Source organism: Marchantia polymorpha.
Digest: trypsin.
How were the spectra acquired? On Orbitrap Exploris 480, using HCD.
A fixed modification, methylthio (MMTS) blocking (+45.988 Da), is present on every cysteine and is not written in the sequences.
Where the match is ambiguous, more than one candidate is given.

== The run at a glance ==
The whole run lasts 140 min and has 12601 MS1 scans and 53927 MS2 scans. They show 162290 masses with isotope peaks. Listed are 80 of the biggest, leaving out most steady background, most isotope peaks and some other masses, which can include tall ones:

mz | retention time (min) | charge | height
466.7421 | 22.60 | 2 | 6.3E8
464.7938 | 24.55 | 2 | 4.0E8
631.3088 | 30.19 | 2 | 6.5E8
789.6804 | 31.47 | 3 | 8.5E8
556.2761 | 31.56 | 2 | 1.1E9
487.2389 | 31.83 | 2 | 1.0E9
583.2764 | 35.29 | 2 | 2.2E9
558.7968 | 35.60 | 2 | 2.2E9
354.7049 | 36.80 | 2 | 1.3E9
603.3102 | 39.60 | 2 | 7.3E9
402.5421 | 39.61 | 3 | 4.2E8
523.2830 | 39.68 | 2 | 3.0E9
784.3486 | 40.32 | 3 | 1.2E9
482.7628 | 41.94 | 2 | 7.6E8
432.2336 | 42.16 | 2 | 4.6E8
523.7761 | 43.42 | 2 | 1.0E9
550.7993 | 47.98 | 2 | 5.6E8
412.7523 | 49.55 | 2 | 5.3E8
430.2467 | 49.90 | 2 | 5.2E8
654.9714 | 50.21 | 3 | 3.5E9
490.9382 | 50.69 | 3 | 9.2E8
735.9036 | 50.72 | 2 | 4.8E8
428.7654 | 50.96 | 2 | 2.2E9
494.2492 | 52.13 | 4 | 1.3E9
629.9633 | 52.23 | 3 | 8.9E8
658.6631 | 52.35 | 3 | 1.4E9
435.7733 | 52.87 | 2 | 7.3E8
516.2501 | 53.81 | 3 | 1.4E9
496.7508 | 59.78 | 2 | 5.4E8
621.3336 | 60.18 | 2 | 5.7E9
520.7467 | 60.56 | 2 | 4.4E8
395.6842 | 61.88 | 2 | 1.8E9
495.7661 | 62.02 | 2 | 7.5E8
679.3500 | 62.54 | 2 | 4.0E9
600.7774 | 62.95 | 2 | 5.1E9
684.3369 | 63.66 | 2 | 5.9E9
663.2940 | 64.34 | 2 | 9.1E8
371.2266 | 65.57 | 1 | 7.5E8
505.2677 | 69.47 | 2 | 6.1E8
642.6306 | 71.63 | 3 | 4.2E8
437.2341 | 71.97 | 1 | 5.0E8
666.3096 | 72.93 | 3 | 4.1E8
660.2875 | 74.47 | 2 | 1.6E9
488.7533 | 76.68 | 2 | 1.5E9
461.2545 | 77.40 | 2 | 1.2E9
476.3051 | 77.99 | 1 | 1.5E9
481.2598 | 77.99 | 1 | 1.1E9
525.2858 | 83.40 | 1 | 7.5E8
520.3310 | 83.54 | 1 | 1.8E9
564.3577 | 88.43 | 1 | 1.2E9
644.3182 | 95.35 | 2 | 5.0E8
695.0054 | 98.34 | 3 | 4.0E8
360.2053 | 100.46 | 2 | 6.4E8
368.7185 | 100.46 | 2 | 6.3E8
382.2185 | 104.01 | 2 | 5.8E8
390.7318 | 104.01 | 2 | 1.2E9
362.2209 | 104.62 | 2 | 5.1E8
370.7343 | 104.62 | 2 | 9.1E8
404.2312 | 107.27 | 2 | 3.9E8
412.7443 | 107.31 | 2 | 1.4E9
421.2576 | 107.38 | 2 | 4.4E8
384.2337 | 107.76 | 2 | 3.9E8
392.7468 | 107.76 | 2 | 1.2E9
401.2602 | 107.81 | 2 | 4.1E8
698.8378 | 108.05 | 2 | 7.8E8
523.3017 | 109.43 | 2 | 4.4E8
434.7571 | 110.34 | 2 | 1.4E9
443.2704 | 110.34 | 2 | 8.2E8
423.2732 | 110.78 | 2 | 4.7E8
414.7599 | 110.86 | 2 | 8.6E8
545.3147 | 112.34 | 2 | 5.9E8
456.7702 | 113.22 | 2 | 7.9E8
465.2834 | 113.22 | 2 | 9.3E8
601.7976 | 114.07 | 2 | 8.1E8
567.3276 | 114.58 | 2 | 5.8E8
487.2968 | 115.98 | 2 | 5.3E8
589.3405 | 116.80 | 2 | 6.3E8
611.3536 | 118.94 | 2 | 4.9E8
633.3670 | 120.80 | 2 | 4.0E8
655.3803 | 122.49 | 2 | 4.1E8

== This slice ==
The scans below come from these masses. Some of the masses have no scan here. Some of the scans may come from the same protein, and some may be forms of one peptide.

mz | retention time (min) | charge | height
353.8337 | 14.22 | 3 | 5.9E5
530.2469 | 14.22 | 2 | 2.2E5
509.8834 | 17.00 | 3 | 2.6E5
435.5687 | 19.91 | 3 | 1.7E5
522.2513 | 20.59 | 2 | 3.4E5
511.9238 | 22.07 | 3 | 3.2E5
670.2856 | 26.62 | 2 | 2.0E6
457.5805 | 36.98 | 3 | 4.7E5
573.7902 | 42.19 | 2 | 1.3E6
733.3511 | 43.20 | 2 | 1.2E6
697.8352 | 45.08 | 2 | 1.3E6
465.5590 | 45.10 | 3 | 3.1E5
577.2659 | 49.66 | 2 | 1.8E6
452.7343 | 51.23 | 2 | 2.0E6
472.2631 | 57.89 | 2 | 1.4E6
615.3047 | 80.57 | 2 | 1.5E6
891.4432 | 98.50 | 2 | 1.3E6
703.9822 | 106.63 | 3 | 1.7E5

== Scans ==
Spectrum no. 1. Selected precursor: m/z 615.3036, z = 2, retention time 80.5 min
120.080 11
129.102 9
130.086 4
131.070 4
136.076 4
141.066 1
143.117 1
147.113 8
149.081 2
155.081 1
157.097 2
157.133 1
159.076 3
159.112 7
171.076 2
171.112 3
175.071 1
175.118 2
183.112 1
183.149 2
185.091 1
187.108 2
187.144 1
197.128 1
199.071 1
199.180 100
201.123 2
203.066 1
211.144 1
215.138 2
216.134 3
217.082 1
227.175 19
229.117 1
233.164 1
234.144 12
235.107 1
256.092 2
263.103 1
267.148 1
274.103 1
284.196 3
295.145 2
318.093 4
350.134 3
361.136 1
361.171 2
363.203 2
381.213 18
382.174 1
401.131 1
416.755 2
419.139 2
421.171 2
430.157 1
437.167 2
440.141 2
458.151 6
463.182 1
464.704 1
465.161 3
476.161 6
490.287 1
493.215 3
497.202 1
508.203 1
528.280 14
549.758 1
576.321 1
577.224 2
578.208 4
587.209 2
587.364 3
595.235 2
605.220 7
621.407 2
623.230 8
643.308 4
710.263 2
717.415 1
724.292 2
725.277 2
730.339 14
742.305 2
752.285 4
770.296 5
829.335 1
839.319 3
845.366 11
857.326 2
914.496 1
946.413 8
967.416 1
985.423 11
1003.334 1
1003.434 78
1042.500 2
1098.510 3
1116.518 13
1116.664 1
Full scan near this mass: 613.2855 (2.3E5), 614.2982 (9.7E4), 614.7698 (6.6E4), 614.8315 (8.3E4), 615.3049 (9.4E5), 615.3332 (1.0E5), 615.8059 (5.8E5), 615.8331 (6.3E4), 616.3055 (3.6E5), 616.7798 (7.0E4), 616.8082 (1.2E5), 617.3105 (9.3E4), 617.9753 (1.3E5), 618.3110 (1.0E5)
Annotated peaks: a(2)+ 199.180 | y(9)+ 1003.434 | b(2)+ 227.175 | y(3)+ 381.213 | y(6)+ 730.339 | y(4)+ 528.280 | y(10)+ 1116.518 | y(2)+ 234.144 | y(9)-H2O+ 985.423 | immonium F 120.080 | y(7)+ 845.366 | y(1)-H2O+ 129.102 | y(1)+ 147.113 | y(8)+ 946.413 | y(5)+ 643.308 | y(1)-NH3+ 130.086 | int DSD 318.093 | y(2)-H2O+ 216.134 | b(3)+ 284.196 | int GT 159.076 | int SDF 350.134 | y(9)-H2O++ 493.215 | int DSDF 465.161 | y(10)-H2O+ 1098.510 | int IG 171.112 | int TDSD 419.139 | int FF 295.145 | int GTD-H2O 256.092 | y(3)-H2O+ 363.203 | int FF-CO 267.148 | int FS 235.107 | int IG-CO 143.117 | y(10)-H2O++ 549.758 | int FFS 382.174 | int GT-H2O 141.066 | int GTD 274.103 | int TD 217.082 | int GTDS 361.136 | int DS 203.066 | y(8)-H2O++ 464.704 | int TD-H2O 199.071 | int DF 263.103 | int DS-CO 175.071 | int SDFF 497.202
Leading candidate: IIGTDSDFFSK 99%
Source protein: T-complex protein 1 subunit alpha (Mp_7g01530, A0AAF6BV28)

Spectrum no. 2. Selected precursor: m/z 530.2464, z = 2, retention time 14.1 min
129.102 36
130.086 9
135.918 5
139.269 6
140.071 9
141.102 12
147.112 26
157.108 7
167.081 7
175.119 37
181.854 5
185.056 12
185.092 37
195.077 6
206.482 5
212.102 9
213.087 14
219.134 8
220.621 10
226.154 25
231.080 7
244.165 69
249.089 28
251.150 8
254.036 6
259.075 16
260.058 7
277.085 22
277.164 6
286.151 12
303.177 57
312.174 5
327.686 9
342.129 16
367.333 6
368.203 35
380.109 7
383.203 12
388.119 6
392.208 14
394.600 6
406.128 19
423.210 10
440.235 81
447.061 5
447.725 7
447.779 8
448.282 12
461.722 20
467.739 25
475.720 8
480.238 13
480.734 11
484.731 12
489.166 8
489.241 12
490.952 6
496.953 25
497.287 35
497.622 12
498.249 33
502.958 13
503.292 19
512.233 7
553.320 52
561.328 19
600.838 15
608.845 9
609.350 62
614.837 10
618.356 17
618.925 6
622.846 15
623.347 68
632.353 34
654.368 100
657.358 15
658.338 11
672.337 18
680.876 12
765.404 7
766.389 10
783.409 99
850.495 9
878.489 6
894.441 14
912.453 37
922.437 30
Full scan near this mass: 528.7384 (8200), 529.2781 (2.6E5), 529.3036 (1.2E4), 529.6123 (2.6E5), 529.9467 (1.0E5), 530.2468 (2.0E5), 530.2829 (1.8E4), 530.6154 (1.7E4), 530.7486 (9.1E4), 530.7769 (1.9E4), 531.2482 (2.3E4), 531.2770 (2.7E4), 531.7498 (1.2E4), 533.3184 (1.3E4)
Annotated peaks: y(5)+ 654.368 | y(6)+ 783.409 | y(3)+ 440.235 | y(2)+ 303.177 | y(4)+ 553.320 | y(1)+ 175.119 | y(7)+ 912.453 | precursor-CH4SO++ 498.249 | a(2)+ 249.089 | b(2)+ 277.085 | b(3)+ 406.128 | b(2)-H2O+ 259.075 | b(3)-CH4SO+ 342.129 | y(7)-H2O+ 894.441 | y(6)++ 392.208 | b(2)-CH4SO+ 213.087 | y(6)-H2O++ 383.203 | y(2)-NH3+ 286.151 | y(3)-NH3+ 423.210 | y(6)-NH3+ 766.389 | y(5)++ 327.686 | b(4)-H2O+ 489.166 | y(1)-H2O+ 157.108 | y(6)-H2O+ 765.404 | y(7)-H2O++ 447.725 | y(4)++ 277.164 | b(3)-H2O+ 388.119
Leading candidate: M[+15.9949]EETLHQR 99%
Source protein: Clp R domain-containing protein (Mp_1g02560, A0AAF6AKR9)

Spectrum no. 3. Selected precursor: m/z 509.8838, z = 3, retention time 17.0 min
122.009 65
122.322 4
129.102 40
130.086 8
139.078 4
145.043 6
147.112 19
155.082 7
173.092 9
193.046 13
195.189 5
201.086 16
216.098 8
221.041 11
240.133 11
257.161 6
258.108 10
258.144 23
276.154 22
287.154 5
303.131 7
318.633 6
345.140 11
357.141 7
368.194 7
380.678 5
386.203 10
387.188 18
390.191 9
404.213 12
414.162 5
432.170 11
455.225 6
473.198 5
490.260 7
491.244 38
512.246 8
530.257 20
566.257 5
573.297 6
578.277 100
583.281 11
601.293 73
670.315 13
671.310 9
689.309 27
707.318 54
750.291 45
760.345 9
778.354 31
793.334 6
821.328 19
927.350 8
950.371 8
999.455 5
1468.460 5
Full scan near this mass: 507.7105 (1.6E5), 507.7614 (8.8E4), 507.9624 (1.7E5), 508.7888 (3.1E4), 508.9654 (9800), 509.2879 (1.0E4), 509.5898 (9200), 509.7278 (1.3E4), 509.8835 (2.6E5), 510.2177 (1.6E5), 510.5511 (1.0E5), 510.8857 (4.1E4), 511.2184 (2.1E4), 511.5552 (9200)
Annotated peaks: y(5)+ 578.277 | b(6)+ 601.293 | y(6)+ 707.318 | b(7)+ 750.291 | y(1)-H2O+ 129.102 | y(4)+ 491.244 | y(7)+ 778.354 | y(6)-H2O+ 689.309 | y(2)-H2O+ 258.144 | y(2)+ 276.154 | b(5)+ 530.257 | y(1)+ 147.112 | b(8)+ 821.328 | y(3)-NH3+ 387.188 | int AE 201.086 | int AC-CO 193.046 | y(3)+ 404.213 | int AC 221.041 | b(6)-H2O+ 583.281 | b(2)-NH3+ 240.133 | int QES 345.140 | int ESSQ 432.170 | int QE 258.108 | b(3)+ 386.203 | int AE-CO 173.092 | y(7)-H2O+ 760.345 | y(8)+ 927.350 | int SQ 216.098 | b(9)+ 950.371 | y(1)-NH3+ 130.086 | b(5)-H2O+ 512.246 | int SSQ 303.131 | b(3)-H2O+ 368.194 | b(4)-H2O+ 455.225 | b(2)+ 257.161 | a(8)+ 793.334 | a(6)+ 573.297 | y(7)-H2O++ 380.678
Leading candidate: KQESGACAESSQEK 99%
Source protein: Exocyst subunit Exo70 family protein (AXG93_2423s1120, A0A176VR95)

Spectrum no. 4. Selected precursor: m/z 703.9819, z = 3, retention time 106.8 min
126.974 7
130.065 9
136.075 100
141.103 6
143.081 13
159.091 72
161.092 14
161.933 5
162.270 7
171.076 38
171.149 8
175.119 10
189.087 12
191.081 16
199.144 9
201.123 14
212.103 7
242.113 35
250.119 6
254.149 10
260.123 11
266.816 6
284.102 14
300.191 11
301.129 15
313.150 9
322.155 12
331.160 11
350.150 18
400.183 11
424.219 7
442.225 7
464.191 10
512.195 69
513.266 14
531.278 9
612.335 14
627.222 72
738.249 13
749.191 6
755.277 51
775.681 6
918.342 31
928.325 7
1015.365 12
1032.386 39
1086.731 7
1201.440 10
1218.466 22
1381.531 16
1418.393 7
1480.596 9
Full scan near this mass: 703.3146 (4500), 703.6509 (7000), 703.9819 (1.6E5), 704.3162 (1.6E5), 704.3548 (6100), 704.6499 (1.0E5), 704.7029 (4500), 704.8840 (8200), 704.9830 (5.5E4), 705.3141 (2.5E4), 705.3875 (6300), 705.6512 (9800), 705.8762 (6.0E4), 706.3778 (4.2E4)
Annotated peaks: no ion series assigned
Leading candidate: no peptide assigned

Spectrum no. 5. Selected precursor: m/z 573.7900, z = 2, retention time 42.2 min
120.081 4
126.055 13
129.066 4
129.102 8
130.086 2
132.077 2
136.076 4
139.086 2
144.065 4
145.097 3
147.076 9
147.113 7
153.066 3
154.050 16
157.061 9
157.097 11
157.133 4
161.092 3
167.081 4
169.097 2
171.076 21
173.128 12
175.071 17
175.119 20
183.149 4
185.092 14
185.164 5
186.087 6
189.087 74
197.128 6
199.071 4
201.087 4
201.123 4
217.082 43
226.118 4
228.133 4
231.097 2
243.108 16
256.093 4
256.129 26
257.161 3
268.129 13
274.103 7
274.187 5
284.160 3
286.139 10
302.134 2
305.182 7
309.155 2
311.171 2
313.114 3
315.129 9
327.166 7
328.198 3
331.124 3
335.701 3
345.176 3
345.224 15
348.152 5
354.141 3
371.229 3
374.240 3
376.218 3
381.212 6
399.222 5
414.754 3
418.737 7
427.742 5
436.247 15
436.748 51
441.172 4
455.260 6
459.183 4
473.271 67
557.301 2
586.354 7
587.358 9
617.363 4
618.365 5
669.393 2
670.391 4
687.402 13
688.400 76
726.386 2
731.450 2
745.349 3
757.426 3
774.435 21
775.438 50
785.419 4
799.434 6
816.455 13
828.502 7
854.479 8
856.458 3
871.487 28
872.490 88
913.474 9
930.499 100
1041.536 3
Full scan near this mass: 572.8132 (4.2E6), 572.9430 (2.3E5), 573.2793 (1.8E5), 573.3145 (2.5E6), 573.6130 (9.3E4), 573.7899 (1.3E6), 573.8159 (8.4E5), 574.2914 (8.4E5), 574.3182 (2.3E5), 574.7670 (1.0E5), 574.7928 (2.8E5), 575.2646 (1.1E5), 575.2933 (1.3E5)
Annotated peaks: y(9)+ 930.499 | y(6)+ 688.400 | a(2)+ 189.087 | b(2)+ 217.082 | y(1)+ 175.119 | int GGQ 243.108 | y(3)+ 345.224 | y(7)+ 816.455 | y(9)-NH3+ 913.474 | b(3)+ 274.103 | y(7)-NH3+ 799.434 | y(2)+ 274.187 | y(6)-H2O+ 670.391 | b(5)-H2O+ 441.172 | b(3)-H2O+ 256.093 | b(2)-H2O+ 199.071 | b(5)+ 459.183 | y(2)-NH3+ 257.161 | y(3)-NH3+ 328.198 | y(6)-H2O++ 335.701 | b(4)-H2O+ 313.114 | y(10)-H2O+ 1041.536 | b(4)+ 331.124 | y(8)-NH3+ 856.458 | y(5)-H2O+ 557.301 | int TEA 302.134
Leading candidate: SEGGQLTEAVR 99%
Source protein: Clp R domain-containing protein (Mp_1g02560, A0AAF6AKR9)

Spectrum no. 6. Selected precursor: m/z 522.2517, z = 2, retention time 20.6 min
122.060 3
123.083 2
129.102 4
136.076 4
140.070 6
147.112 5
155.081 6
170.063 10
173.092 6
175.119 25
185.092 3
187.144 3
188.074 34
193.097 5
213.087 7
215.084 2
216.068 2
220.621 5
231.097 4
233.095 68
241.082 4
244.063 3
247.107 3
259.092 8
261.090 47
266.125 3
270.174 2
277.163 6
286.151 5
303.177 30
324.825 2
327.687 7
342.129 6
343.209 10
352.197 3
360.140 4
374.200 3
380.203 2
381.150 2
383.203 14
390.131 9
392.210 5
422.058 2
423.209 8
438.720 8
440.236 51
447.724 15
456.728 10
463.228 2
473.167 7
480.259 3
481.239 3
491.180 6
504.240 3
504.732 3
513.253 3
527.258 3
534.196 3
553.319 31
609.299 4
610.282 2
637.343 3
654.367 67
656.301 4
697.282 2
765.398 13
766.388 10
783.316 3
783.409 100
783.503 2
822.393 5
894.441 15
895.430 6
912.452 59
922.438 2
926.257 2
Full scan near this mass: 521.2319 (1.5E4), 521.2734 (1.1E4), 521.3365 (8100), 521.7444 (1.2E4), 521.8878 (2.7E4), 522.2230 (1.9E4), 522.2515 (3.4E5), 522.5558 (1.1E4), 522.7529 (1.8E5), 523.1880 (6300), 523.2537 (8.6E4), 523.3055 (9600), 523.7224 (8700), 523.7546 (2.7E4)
Compared with scan 2, the neutral mass is about 15.99 Da lighter. Recurring here: that scan's y(3)+, y(4)+, y(4)++, y(5)+, y(5)++, y(6)+, y(6)++ and y(7)+. Shifted by that mass: scan 2's b(2)+ to 261.090, b(3)+ to 390.131.
Annotated peaks: y(6)+ 783.409 | a(2)+ 233.095 | y(5)+ 654.367 | y(7)+ 912.452 | y(3)+ 440.236 | b(2)+ 261.090 | y(4)+ 553.319 | y(2)+ 303.177 | y(1)+ 175.119 | y(7)-H2O++ 447.724 | y(7)-H2O+ 894.441 | y(6)-H2O++ 383.203 | y(6)-H2O+ 765.398 | y(6)-NH3+ 766.388 | y(7)++ 456.728 | b(3)+ 390.131 | y(3)-NH3+ 423.209 | int EE 259.092 | y(5)++ 327.687 | int ET-H2O 213.087 | b(4)-H2O+ 473.167 | b(4)+ 491.180 | y(4)++ 277.163 | int EET-H2O 342.129 | y(7)-NH3+ 895.430 | y(6)++ 392.210 | y(2)-NH3+ 286.151 | int EE-H2O 241.082 | int ET 231.097 | int EET 360.140 | int TLHQ 480.259 | int TLH 352.197 | int ETLH 481.239 | y(5)-NH3+ 637.343 | int HQ 266.125
Leading candidate: MEETLHQR 99%
Source protein: Clp R domain-containing protein (Mp_1g02560, A0AAF6AKR9)

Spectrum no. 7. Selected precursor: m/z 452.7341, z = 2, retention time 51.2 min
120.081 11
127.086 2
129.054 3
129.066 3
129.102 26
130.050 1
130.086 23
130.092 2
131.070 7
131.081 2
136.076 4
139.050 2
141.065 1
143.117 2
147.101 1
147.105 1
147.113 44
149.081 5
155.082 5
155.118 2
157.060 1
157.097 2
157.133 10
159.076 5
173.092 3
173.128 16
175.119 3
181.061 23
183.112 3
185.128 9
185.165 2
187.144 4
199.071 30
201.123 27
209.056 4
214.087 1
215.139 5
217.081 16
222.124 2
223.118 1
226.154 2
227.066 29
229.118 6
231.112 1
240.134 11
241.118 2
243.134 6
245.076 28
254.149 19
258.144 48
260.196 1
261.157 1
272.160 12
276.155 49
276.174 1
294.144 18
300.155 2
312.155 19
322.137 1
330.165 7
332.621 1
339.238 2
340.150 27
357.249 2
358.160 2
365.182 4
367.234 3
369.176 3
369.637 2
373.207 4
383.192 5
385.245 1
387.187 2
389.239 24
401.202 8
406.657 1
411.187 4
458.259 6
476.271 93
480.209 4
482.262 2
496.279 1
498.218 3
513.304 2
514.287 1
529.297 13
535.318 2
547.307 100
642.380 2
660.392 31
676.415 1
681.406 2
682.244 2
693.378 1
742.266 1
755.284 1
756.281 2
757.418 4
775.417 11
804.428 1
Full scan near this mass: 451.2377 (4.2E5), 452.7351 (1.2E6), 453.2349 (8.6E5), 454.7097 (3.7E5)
Annotated peaks: y(5)+ 547.307 | y(4)+ 476.271 | y(2)+ 276.155 | y(2)-H2O+ 258.144 | y(1)+ 147.113 | y(6)+ 660.392 | b(2)-H2O+ 227.066 | b(2)+ 245.076 | int SL 201.123 | b(3)-H2O+ 340.150 | y(1)-H2O+ 129.102 | y(3)+ 389.239 | y(1)-NH3+ 130.086 | int LAS-H2O 254.149 | int SL-CO 173.128 | a(2)+ 217.081 | y(5)-H2O+ 529.297 | int LAS 272.160 | y(7)+ 775.417 | int LA-CO 157.133 | int LA 185.128 | int ASLE 401.202 | a(3)+ 330.165 | int LE 243.134 | y(4)-H2O+ 458.259 | int DL 229.118 | int LE-CO 215.139 | int AS 159.076 | b(4)-H2O+ 411.187 | b(5)-H2O+ 498.218 | int SL-H2O 183.112 | y(6)-H2O+ 642.380 | b(3)+ 358.160 | int AS-CO 131.081 | int DLA 300.155 | int DLAS 387.187 | int AS-H2O 141.065 | int LASL 385.245
Leading candidate: EDLASLEK 99%
Source protein: a variant or close relative of Tubulin alpha chain (AXG93_2507s1070, A0A176W7C9)

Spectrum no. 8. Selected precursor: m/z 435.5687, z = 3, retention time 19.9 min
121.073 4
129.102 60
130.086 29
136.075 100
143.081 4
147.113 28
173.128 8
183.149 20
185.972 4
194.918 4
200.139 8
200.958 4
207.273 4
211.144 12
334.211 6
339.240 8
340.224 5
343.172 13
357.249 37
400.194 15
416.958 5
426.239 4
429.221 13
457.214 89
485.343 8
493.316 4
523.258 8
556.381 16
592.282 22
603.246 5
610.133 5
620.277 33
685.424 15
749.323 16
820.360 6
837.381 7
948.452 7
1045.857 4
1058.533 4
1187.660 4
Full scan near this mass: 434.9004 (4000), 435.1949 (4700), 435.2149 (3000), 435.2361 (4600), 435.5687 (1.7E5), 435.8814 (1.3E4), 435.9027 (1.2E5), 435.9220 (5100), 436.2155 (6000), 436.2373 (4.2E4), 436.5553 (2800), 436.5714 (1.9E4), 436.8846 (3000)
Annotated peaks: immonium Y 136.075 | b(5)+ 457.214 | y(1)-H2O+ 129.102 | y(3)+ 357.249 | b(6)+ 620.277 | y(1)-NH3+ 130.086 | y(1)+ 147.113 | a(6)+ 592.282 | int PI-CO 183.149 | y(5)+ 556.381 | b(7)+ 749.323 | b(4)+ 400.194 | y(6)+ 685.424 | a(5)+ 429.221 | b(3)+ 343.172 | int PI 211.144 | b(10)++ 523.258 | y(4)+ 485.343 | int AK 200.139 | y(3)-H2O+ 339.240 | b(9)+ 948.452 | b(8)+ 820.360 | y(6)-H2O++ 334.211 | y(3)-NH3+ 340.224 | b(6)-NH3+ 603.246
Leading candidate: RADGGYEAKPIK 99%
Source protein: Fatty acid hydroxylase domain-containing protein (AXG93_1842s1040, A0A176WDW7)

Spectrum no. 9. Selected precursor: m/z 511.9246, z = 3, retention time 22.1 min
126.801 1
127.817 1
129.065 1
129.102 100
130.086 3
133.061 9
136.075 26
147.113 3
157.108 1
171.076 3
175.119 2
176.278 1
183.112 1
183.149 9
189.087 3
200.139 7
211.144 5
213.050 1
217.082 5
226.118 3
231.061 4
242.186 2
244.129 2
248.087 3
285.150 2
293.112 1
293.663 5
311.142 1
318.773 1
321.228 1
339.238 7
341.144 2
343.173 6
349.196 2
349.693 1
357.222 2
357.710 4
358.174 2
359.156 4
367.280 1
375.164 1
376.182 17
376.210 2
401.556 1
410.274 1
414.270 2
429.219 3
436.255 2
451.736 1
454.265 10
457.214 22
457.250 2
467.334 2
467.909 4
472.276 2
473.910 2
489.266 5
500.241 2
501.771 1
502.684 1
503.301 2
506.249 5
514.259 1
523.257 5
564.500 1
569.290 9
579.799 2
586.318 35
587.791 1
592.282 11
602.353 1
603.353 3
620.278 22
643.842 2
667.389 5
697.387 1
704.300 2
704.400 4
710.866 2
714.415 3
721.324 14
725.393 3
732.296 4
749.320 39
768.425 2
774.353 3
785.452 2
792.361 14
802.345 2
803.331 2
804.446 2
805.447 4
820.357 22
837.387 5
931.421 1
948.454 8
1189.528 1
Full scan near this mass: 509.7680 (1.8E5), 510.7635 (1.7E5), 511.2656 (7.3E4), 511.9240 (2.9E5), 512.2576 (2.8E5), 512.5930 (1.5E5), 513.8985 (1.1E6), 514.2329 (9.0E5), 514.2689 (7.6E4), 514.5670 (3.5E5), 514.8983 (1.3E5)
Against scan 8, this peptide measures about 229.07 Da heavier. The peaks in common include that scan's b(3)+, b(5)+, b(6)+, b(7)+, b(8)+, b(9)+ and b(10)++. Moved by the same mass: scan 8's y(1)+ to 376.182 (y(3)+ here), y(3)+ to 586.318 (y(5)+ here), y(4)+ to 714.415 (y(6)+ here), y(5)+ to 785.452 (y(7)+ here).
Annotated peaks: b(7)+ 749.320 | y(5)+ 586.318 | immonium Y 136.075 | b(8)+ 820.357 | b(5)+ 457.214 | b(6)+ 620.278 | y(3)+ 376.182 | a(8)+ 792.361 | a(7)+ 721.324 | a(6)+ 592.282 | int PIKD 454.265 | int PI-CO 183.149 | y(1)+ 133.061 | y(5)-NH3+ 569.290 | b(9)+ 948.454 | int AK 200.139 | int KPI 339.238 | b(3)+ 343.173 | b(10)++ 523.257 | precursor-NH3+++ 506.249 | y(4)+ 489.266 | int PI 211.144 | y(5)++ 293.663 | y(3)-NH3+ 359.156 | b(7)-NH3+ 732.296 | y(2)-NH3+ 231.061 | y(6)++ 357.710 | y(2)+ 248.087 | y(6)+ 714.415 | a(5)+ 429.219 | b(11)++ 579.799 | y(7)+ 785.452 | y(6)-NH3++ 349.196 | int KD 244.129 | int IK 242.186 | int KPIK 467.334 | y(5)-NH3++ 285.150 | y(7)-NH3+ 768.425 | b(8)-H2O+ 802.345 | y(3)-H2O+ 358.174 | b(12)++ 643.842 | b(8)-NH3+ 803.331 | b(7)++ 375.164 | y(11)-NH3++ 587.791 | y(6)-NH3+ 697.387 | int YE 293.112 | int AKPI 410.274 | b(9)-NH3+ 931.421
Leading candidate: RADGGYEAKPIKDN 99%
Source protein: Fatty acid hydroxylase domain-containing protein (AXG93_1842s1040, A0A176WDW7)

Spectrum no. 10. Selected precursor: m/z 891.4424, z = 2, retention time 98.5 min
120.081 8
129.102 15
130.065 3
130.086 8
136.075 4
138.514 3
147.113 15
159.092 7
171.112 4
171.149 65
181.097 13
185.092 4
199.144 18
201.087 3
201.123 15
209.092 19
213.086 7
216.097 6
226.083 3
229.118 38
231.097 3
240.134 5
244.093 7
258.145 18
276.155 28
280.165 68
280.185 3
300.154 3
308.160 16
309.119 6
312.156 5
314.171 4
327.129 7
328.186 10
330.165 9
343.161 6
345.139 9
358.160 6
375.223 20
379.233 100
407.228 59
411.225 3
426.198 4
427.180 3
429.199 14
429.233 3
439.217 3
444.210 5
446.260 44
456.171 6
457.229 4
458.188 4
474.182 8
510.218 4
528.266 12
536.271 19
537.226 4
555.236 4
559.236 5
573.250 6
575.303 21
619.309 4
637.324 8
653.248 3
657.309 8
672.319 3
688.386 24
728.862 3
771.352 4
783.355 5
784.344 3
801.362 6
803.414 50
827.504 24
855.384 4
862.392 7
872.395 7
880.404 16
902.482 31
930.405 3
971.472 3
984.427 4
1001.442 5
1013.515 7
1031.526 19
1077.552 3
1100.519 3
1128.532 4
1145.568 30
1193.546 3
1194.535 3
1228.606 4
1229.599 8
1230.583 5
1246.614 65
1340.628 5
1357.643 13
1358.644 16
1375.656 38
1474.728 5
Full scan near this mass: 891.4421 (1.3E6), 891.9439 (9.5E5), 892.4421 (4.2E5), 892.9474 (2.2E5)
Annotated peaks: a(4)+ 379.233 | a(3)+ 280.165 | y(11)+ 1246.614 | int VV-CO 171.149 | b(4)+ 407.228 | y(7)+ 803.414 | y(4)+ 446.260 | int VE 229.118 | y(12)+ 1375.656 | y(8)+ 902.482 | y(10)+ 1145.568 | y(2)+ 276.155 | y(6)+ 688.386 | y(5)+ 575.303 | y(3)+ 375.223 | b(5)+ 536.271 | b(2)+ 209.092 | y(9)+ 1031.526 | y(2)-H2O+ 258.145 | int VV 199.144 | b(3)+ 308.160 | y(12)-H2O+ M+1 1358.644 | b(8)+ 880.404 | y(1)+ 147.113 | y(1)-H2O+ 129.102 | int VE-CO 201.123 | int DLEA 429.199 | a(2)+ 181.097 | y(12)-H2O+ 1357.643 | int VVE 328.186 | int ETN 345.139 | int VET 330.165 | b(6)+ 637.324 | y(1)-NH3+ 130.086 | int ETNE 474.182 | y(11)-NH3+ 1229.599 | int ET-H2O 213.086 | int NE 244.093 | int ETN-H2O 327.129 | b(8)-H2O+ 862.392 | y(9)-H2O+ 1013.515 | int TN 216.097 | int DLE 358.160 | int NEV 343.161 | int VET-H2O 312.156 | int VETN 444.210 | y(13)+ 1474.728 | y(11)-H2O+ 1228.606 | int LEA 314.171 | y(10)-NH3+ 1128.532 | b(6)-H2O+ 619.309 | int EVDL 457.229 | int NEVD 458.188 | int AV 171.112 | int ET 231.097 | y(4)-NH3+ 429.233 | int NE-H2O 226.083 | int EA 201.087 | int EAV 300.154 | y(13)-H2O++ 728.862
Leading candidate: [-17.0265]-QPVVETNEVDLEAVEK 99%
Source protein: Exocyst subunit Exo70 family protein (AXG93_2423s1120, A0A176VR95)

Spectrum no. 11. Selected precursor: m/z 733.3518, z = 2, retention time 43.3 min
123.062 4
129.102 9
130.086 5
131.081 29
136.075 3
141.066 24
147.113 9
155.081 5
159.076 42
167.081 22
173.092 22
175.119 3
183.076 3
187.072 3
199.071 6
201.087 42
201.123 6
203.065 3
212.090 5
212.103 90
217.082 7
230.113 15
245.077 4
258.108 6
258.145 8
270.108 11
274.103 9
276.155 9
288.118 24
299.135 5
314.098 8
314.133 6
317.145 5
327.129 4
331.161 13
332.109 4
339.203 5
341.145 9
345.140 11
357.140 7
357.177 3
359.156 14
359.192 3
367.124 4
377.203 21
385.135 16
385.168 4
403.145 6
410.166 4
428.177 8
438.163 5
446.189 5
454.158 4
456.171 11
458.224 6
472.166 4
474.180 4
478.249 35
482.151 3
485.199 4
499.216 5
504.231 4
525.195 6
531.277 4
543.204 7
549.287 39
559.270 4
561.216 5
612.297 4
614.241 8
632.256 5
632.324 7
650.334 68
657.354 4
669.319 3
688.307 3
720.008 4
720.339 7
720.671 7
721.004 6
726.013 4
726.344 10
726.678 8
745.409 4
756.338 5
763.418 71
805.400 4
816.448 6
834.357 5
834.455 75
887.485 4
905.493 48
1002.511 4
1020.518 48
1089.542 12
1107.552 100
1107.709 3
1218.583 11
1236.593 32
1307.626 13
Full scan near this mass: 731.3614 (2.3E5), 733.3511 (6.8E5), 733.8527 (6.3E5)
Annotated peaks: y(11)+ 1107.552 | b(3)-H2O+ 212.103 | y(8)+ 834.455 | y(7)+ 763.418 | y(6)+ 650.334 | y(10)+ 1020.518 | y(9)+ 905.493 | int AE 201.087 | b(2)+ 159.076 | y(5)+ 549.287 | y(4)+ 478.249 | y(12)+ 1236.593 | a(2)+ 131.081 | b(2)-H2O+ 141.066 | int SAE 288.118 | int TA 173.092 | y(3)+ 377.203 | b(3)+ 230.113 | b(4)+ 359.156 | y(13)+ 1307.626 | a(4)+ 331.161 | y(11)-H2O+ 1089.542 | int SAE-H2O 270.108 | y(12)-H2O+ 1218.583 | int SDAA 345.140 | int SDA 274.103 | y(1)+ 147.113 | y(1)-H2O+ 129.102 | y(2)+ 276.155 | b(4)-H2O+ 341.145 | int ESD-H2O 314.098 | b(5)-H2O+ 428.177 | y(2)-H2O+ 258.145 | b(7)-H2O+ 614.241 | b(6)-H2O+ 543.204 | y(6)-H2O+ 632.324 | int ES 217.082 | int ES-H2O 199.071 | int AESD 403.145 | int DAA 258.108 | y(8)-H2O+ 816.448 | y(1)-NH3+ 130.086 | b(6)+ 561.216 | b(5)+ 446.189 | int TA-H2O 155.081 | b(7)+ 632.256 | y(10)-H2O+ 1002.511 | y(7)-H2O+ 745.409 | y(9)-H2O+ 887.485 | y(5)-H2O+ 531.277 | int ESD 332.109 | int DA 187.072 | int SD 203.065 | y(3)-H2O+ 359.192 | int AE-H2O 183.076
Leading candidate: ASAESDAALTATTEK 99%
Source protein: Uncharacterized protein (Mp_4g08460, A0AAF6B7S2)

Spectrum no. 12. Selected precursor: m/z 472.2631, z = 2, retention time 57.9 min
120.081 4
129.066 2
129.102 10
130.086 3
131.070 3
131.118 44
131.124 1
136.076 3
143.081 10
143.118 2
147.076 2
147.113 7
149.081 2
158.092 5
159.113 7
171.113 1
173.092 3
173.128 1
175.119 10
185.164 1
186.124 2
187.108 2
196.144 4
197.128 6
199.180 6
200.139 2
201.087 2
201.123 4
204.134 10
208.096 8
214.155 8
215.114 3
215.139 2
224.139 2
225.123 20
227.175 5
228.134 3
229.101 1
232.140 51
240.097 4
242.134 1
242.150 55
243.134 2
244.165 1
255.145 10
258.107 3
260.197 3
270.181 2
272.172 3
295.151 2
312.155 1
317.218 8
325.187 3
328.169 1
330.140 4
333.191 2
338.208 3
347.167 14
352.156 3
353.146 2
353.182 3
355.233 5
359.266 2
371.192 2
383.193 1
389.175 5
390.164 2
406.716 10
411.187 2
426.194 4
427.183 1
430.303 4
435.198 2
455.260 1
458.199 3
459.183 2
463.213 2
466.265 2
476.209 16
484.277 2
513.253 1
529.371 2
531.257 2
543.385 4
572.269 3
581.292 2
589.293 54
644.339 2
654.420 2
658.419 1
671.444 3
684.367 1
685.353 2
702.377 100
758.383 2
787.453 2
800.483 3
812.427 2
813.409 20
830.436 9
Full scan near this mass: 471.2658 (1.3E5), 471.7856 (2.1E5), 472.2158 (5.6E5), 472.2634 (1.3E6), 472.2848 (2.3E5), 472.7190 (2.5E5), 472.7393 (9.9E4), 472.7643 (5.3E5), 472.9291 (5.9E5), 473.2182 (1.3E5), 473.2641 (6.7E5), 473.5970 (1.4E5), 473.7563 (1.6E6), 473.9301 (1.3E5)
Annotated peaks: y(6)+ 702.377 | b(2)+ 242.150 | y(5)+ 589.293 | y(2)+ 232.140 | y(7)-NH3+ 813.409 | b(2)-NH3+ 225.123 | y(4)+ 476.209 | y(3)+ 347.167 | y(1)+ 175.119 | y(7)-H2O++ 406.716 | y(7)+ 830.436 | a(2)+ 214.155 | int IL-CO 199.180 | b(3)+ 355.233 | int IL 227.175 | y(1)-NH3+ 158.092 | y(3)-NH3+ 330.140 | y(5)-NH3+ 572.269 | y(2)-NH3+ 215.114 | y(4)-H2O+ 458.199 | b(3)-NH3+ 338.208 | y(6)-NH3+ 685.353 | y(4)-NH3+ 459.183 | int LE-CO 215.139 | int LE 243.134 | int QILE 484.277 | y(5)++ 295.151 | b(2)-H2O+ 224.139 | y(7)-H2O+ 812.427 | y(6)-H2O+ 684.367
Leading candidate: LQILEDGR 99%
Source protein: Clp R domain-containing protein (Mp_1g02560, A0AAF6AKR9)

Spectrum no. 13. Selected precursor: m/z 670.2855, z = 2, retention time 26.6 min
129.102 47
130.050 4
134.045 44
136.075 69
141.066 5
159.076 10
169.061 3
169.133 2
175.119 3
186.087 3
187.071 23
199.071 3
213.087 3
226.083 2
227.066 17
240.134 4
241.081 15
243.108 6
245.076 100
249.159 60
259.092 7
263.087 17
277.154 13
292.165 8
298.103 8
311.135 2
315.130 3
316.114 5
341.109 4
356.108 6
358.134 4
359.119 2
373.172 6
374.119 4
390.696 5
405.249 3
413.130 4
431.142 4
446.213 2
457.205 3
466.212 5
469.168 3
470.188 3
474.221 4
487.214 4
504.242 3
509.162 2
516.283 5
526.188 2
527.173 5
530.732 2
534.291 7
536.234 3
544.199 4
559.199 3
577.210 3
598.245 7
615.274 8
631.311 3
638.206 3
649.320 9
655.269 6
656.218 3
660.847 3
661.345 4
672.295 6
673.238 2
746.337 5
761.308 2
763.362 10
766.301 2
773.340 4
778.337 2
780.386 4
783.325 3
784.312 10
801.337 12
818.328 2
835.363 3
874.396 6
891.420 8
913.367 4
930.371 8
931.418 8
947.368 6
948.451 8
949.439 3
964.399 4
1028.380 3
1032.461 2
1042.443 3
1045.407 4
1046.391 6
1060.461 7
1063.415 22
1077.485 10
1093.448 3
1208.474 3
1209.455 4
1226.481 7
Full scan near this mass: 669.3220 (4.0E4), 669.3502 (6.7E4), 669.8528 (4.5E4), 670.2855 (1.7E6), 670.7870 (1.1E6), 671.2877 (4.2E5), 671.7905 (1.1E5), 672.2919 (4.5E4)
Annotated peaks: y(2)-H2O+ 245.076 | immonium Y 136.075 | a(2)+ 249.159 | y(1)+ 134.045 | int GE 187.071 | y(9)+ 1063.415 | y(2)+ 263.087 | int EE-H2O 241.081 | b(2)+ 277.154 | int GE-CO 159.076 | b(6)+ 763.362 | b(9)+ 1077.485 | b(5)+ 649.320 | b(7)+ 891.420 | int GEE-H2O 298.103 | int YK 292.165 | b(8)-NH3+ 931.418 | int EE 259.092 | b(4)+ 534.291 | y(10)+ 1226.481 | b(9)-NH3+ 1060.461 | y(9)-NH3+ 1046.391 | int KED 373.172 | int NQ 243.108 | b(7)-NH3+ 874.396 | b(8)-NH3++ 466.212 | int GEE 316.114 | b(6)-NH3+ 746.337 | b(4)-H2O+ 516.283 | y(3)-H2O+ 374.119 | y(9)-H2O+ 1045.407 | int KEDN 487.214 | int DNQ 358.134 | y(4)-H2O+ 431.142 | y(10)-NH3+ 1209.455 | int EDN-H2O 341.109 | int YKED 536.234 | int GE-H2O 169.061 | y(10)-H2O+ 1208.474 | y(5)+ 577.210 | y(5)-H2O+ 559.199 | int QGE 315.130 | b(3)+ 405.249 | b(5)-H2O+ 631.311 | int QG 186.087 | b(7)++ 446.213 | b(9)-NH3++ 530.732 | y(6)-H2O+ 673.238 | int EDN 359.119
Leading candidate: LYKEDNQGEED 99%
Source protein: T-complex protein 1 subunit alpha (Mp_7g01530, A0AAF6BV28)

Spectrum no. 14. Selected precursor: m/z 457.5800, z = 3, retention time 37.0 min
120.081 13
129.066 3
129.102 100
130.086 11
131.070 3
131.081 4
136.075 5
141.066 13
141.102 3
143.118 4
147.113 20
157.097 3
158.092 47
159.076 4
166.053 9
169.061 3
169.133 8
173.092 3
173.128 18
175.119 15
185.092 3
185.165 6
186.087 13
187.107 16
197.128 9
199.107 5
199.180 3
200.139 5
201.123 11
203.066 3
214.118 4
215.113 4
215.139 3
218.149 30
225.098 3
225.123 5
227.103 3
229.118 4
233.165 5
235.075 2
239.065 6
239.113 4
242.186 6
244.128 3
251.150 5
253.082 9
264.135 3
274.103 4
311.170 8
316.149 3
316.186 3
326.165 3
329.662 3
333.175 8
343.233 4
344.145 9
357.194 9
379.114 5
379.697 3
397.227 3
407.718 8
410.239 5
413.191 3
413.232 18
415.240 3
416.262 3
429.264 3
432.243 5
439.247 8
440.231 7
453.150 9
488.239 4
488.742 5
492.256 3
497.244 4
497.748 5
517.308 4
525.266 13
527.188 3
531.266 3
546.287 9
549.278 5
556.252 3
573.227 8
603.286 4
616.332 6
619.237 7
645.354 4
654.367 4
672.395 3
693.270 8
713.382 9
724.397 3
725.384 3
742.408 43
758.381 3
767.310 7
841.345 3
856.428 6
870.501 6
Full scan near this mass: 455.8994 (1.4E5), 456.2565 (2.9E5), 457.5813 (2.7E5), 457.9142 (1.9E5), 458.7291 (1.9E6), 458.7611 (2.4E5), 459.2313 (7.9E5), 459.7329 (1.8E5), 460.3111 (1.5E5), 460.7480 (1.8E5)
Annotated peaks: y(1)-H2O+ 129.102 | a(2)+ 158.092 | y(7)+ 742.408 | y(2)+ 218.149 | y(1)+ 147.113 | int PVNVD 525.266 | b(2)+ 186.087 | y(1)-NH3+ 130.086 | y(2)-NH3+ 201.123 | y(5)+ 546.287 | int PVN 311.170 | y(3)+ 333.175 | y(8)+ 870.501 | int PVNV 410.239 | y(4)+ 432.243 | y(2)-H2O+ 200.139 | int ASD 274.103 | y(6)+ 645.354 | b(2)-NH3+ 169.061 | y(7)-H2O+ 724.397 | y(7)-NH3+ 725.384 | y(3)-NH3+ 316.149
Leading candidate: NASDLKPVNVDAK 99%
Source protein: Plus3 domain-containing protein (Mp_1g16830, A0AAF6AR00)

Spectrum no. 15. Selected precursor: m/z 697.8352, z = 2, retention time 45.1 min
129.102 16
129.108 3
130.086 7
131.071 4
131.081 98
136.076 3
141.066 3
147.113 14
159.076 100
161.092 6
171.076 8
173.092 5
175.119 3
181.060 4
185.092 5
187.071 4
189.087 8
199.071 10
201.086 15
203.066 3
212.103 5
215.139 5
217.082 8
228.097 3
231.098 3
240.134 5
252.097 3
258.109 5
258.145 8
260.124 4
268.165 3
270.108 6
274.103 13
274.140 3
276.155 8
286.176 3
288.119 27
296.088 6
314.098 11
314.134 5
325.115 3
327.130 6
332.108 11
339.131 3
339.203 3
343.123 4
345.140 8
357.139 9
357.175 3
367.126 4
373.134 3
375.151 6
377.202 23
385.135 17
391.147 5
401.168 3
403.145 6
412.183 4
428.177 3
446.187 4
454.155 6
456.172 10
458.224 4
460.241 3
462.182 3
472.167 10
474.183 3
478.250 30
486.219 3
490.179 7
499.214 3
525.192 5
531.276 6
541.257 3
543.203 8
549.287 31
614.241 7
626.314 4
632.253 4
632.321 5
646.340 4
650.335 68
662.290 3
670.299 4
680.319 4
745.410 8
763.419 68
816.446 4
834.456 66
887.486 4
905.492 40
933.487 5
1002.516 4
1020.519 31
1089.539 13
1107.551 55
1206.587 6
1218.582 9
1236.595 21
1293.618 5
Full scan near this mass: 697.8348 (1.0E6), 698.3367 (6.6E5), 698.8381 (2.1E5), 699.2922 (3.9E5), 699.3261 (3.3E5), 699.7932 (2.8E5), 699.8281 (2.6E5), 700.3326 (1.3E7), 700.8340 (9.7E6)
Against scan 11, the neutral mass is about 71.03 Da lighter. Shared peaks include that scan's y(5)+, y(6)+, y(7)+, y(8)+, y(9)+, y(10)+, y(11)+ and y(12)+. Shifted by that mass: that scan's b(3)+ to 159.076 (b(2)+ here), b(4)+ to 288.119 (b(3)+ here), b(5)+ to 375.151 (b(4)+ here), b(6)+ to 490.179 (b(5)+ here).
Annotated peaks: b(2)+ 159.076 | a(2)+ 131.081 | y(7)+ 763.419 | y(6)+ 650.335 | y(8)+ 834.456 | y(11)+ 1107.551 | y(9)+ 905.492 | y(10)+ 1020.519 | y(5)+ 549.287 | y(4)+ 478.250 | b(3)+ 288.119 | y(3)+ 377.202 | y(12)+ 1236.595 | y(1)-H2O+ 129.102 | int AE 201.086 | y(1)+ 147.113 | int SDA 274.103 | y(11)-H2O+ 1089.539 | int ESD 332.108 | int ESD-H2O 314.098 | b(5)-H2O+ 472.167 | int ES-H2O 199.071 | y(12)-H2O+ 1218.582 | b(4)-H2O+ 357.139 | int SDAA 345.140 | int ES-CO 189.087 | y(2)-H2O+ 258.145 | y(7)-H2O+ 745.410 | b(6)-H2O+ 543.203 | int ES 217.082 | y(2)+ 276.155 | b(7)-H2O+ 614.241 | y(1)-NH3+ 130.086 | b(5)+ 490.179 | b(3)-H2O+ 270.108 | int AESD 403.145 | b(4)+ 375.151 | y(5)-H2O+ 531.276 | int TA 173.092 | int LT 215.139 | y(6)-H2O+ 632.321 | int DAA 258.109 | int DA 187.071 | y(8)-H2O+ 816.446 | a(3)+ 260.124 | b(7)+ 632.253 | y(9)-H2O+ 887.486 | y(10)-H2O+ 1002.516 | int TE 231.098 | a(5)+ 462.182 | b(2)-H2O+ 141.066 | y(4)-H2O+ 460.241 | int ALT-H2O 268.165 | int SD 203.066 | int TAT 274.140 | int ALT 286.176
Leading candidate: SAESDAALTATTEK 99%
Source protein: Uncharacterized protein (Mp_4g08460, A0AAF6B7S2)

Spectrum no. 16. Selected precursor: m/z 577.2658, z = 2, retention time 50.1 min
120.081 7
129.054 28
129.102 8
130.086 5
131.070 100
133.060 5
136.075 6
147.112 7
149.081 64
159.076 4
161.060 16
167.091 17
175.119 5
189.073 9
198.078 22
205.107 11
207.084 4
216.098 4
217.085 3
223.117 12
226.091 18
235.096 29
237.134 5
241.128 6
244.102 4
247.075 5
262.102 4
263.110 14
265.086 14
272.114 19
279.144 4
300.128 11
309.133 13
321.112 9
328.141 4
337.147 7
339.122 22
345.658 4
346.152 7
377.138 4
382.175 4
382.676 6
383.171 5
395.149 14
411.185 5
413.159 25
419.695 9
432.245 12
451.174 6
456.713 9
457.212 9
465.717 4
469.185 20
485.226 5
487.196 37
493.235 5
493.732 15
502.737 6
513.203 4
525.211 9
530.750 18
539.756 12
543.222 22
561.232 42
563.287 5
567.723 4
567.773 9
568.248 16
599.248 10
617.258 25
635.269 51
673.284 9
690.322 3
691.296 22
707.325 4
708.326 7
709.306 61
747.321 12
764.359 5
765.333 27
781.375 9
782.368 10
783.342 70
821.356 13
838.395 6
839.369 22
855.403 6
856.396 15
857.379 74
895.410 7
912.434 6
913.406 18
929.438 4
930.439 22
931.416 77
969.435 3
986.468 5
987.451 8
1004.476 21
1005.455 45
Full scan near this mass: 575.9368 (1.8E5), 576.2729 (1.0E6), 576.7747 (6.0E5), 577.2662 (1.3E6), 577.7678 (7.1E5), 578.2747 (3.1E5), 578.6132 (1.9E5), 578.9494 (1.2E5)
Annotated peaks: no ion series assigned
Leading candidate: none found

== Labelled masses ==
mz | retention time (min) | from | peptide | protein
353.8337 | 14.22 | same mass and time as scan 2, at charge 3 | M[+15.9949]EETLHQR | Clp R domain-containing protein (A0AAF6AKR9)
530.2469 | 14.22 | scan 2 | M[+15.9949]EETLHQR | Clp R domain-containing protein (A0AAF6AKR9)
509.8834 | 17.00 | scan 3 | KQESGACAESSQEK | Exocyst subunit Exo70 family protein (A0A176VR95)
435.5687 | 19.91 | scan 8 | RADGGYEAKPIK | Fatty acid hydroxylase domain-containing protein (A0A176WDW7)
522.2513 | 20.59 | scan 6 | MEETLHQR | Clp R domain-containing protein (A0AAF6AKR9)
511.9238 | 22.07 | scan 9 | RADGGYEAKPIKDN | Fatty acid hydroxylase domain-containing protein (A0A176WDW7)
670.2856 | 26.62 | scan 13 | LYKEDNQGEED | T-complex protein 1 subunit alpha (A0AAF6BV28)
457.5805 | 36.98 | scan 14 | NASDLKPVNVDAK | Plus3 domain-containing protein (A0AAF6AR00)
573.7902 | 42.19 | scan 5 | SEGGQLTEAVR | Clp R domain-containing protein (A0AAF6AKR9)
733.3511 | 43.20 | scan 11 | ASAESDAALTATTEK | Uncharacterized protein (A0AAF6B7S2)
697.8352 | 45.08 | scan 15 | SAESDAALTATTEK | Uncharacterized protein (A0AAF6B7S2)
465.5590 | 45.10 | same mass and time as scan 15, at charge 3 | SAESDAALTATTEK | Uncharacterized protein (A0AAF6B7S2)
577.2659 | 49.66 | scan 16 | not assigned | -
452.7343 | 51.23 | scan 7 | EDLASLEK | a variant or close relative of Tubulin alpha chain (A0A176W7C9)
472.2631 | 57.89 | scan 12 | LQILEDGR | Clp R domain-containing protein (A0AAF6AKR9)
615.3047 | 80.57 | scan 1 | IIGTDSDFFSK | T-complex protein 1 subunit alpha (A0AAF6BV28)
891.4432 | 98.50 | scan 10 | [-17.0265]-QPVVETNEVDLEAVEK | Exocyst subunit Exo70 family protein (A0A176VR95)
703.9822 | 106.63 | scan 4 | not assigned | -

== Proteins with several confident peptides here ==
- Scans 1 and 13: 2 peptides of T-complex protein 1 subunit alpha (Mp_7g01530, A0AAF6BV28). These scans cover residues 161-171 and 534-544 of its 544 residues.
- Scans 2, 5, 6 and 12: 3 peptides of Clp R domain-containing protein (Mp_1g02560, A0AAF6AKR9). These scans cover residues 614-621, 709-719 and 743-750 of its 940 residues.
- Scans 3 and 10: 2 peptides of Exocyst subunit Exo70 family protein (AXG93_2423s1120, A0A176VR95). These scans cover residues 92-105 and 113-128 of its 725 residues.
- Scans 8 and 9: 2 peptides of Fatty acid hydroxylase domain-containing protein (AXG93_1842s1040, A0A176WDW7). These scans cover residues 244-257 of its 257 residues.
- Scans 11 and 15: 2 peptides of Uncharacterized protein (Mp_4g08460, A0AAF6B7S2). These scans cover residues 144-158 of its 502 residues.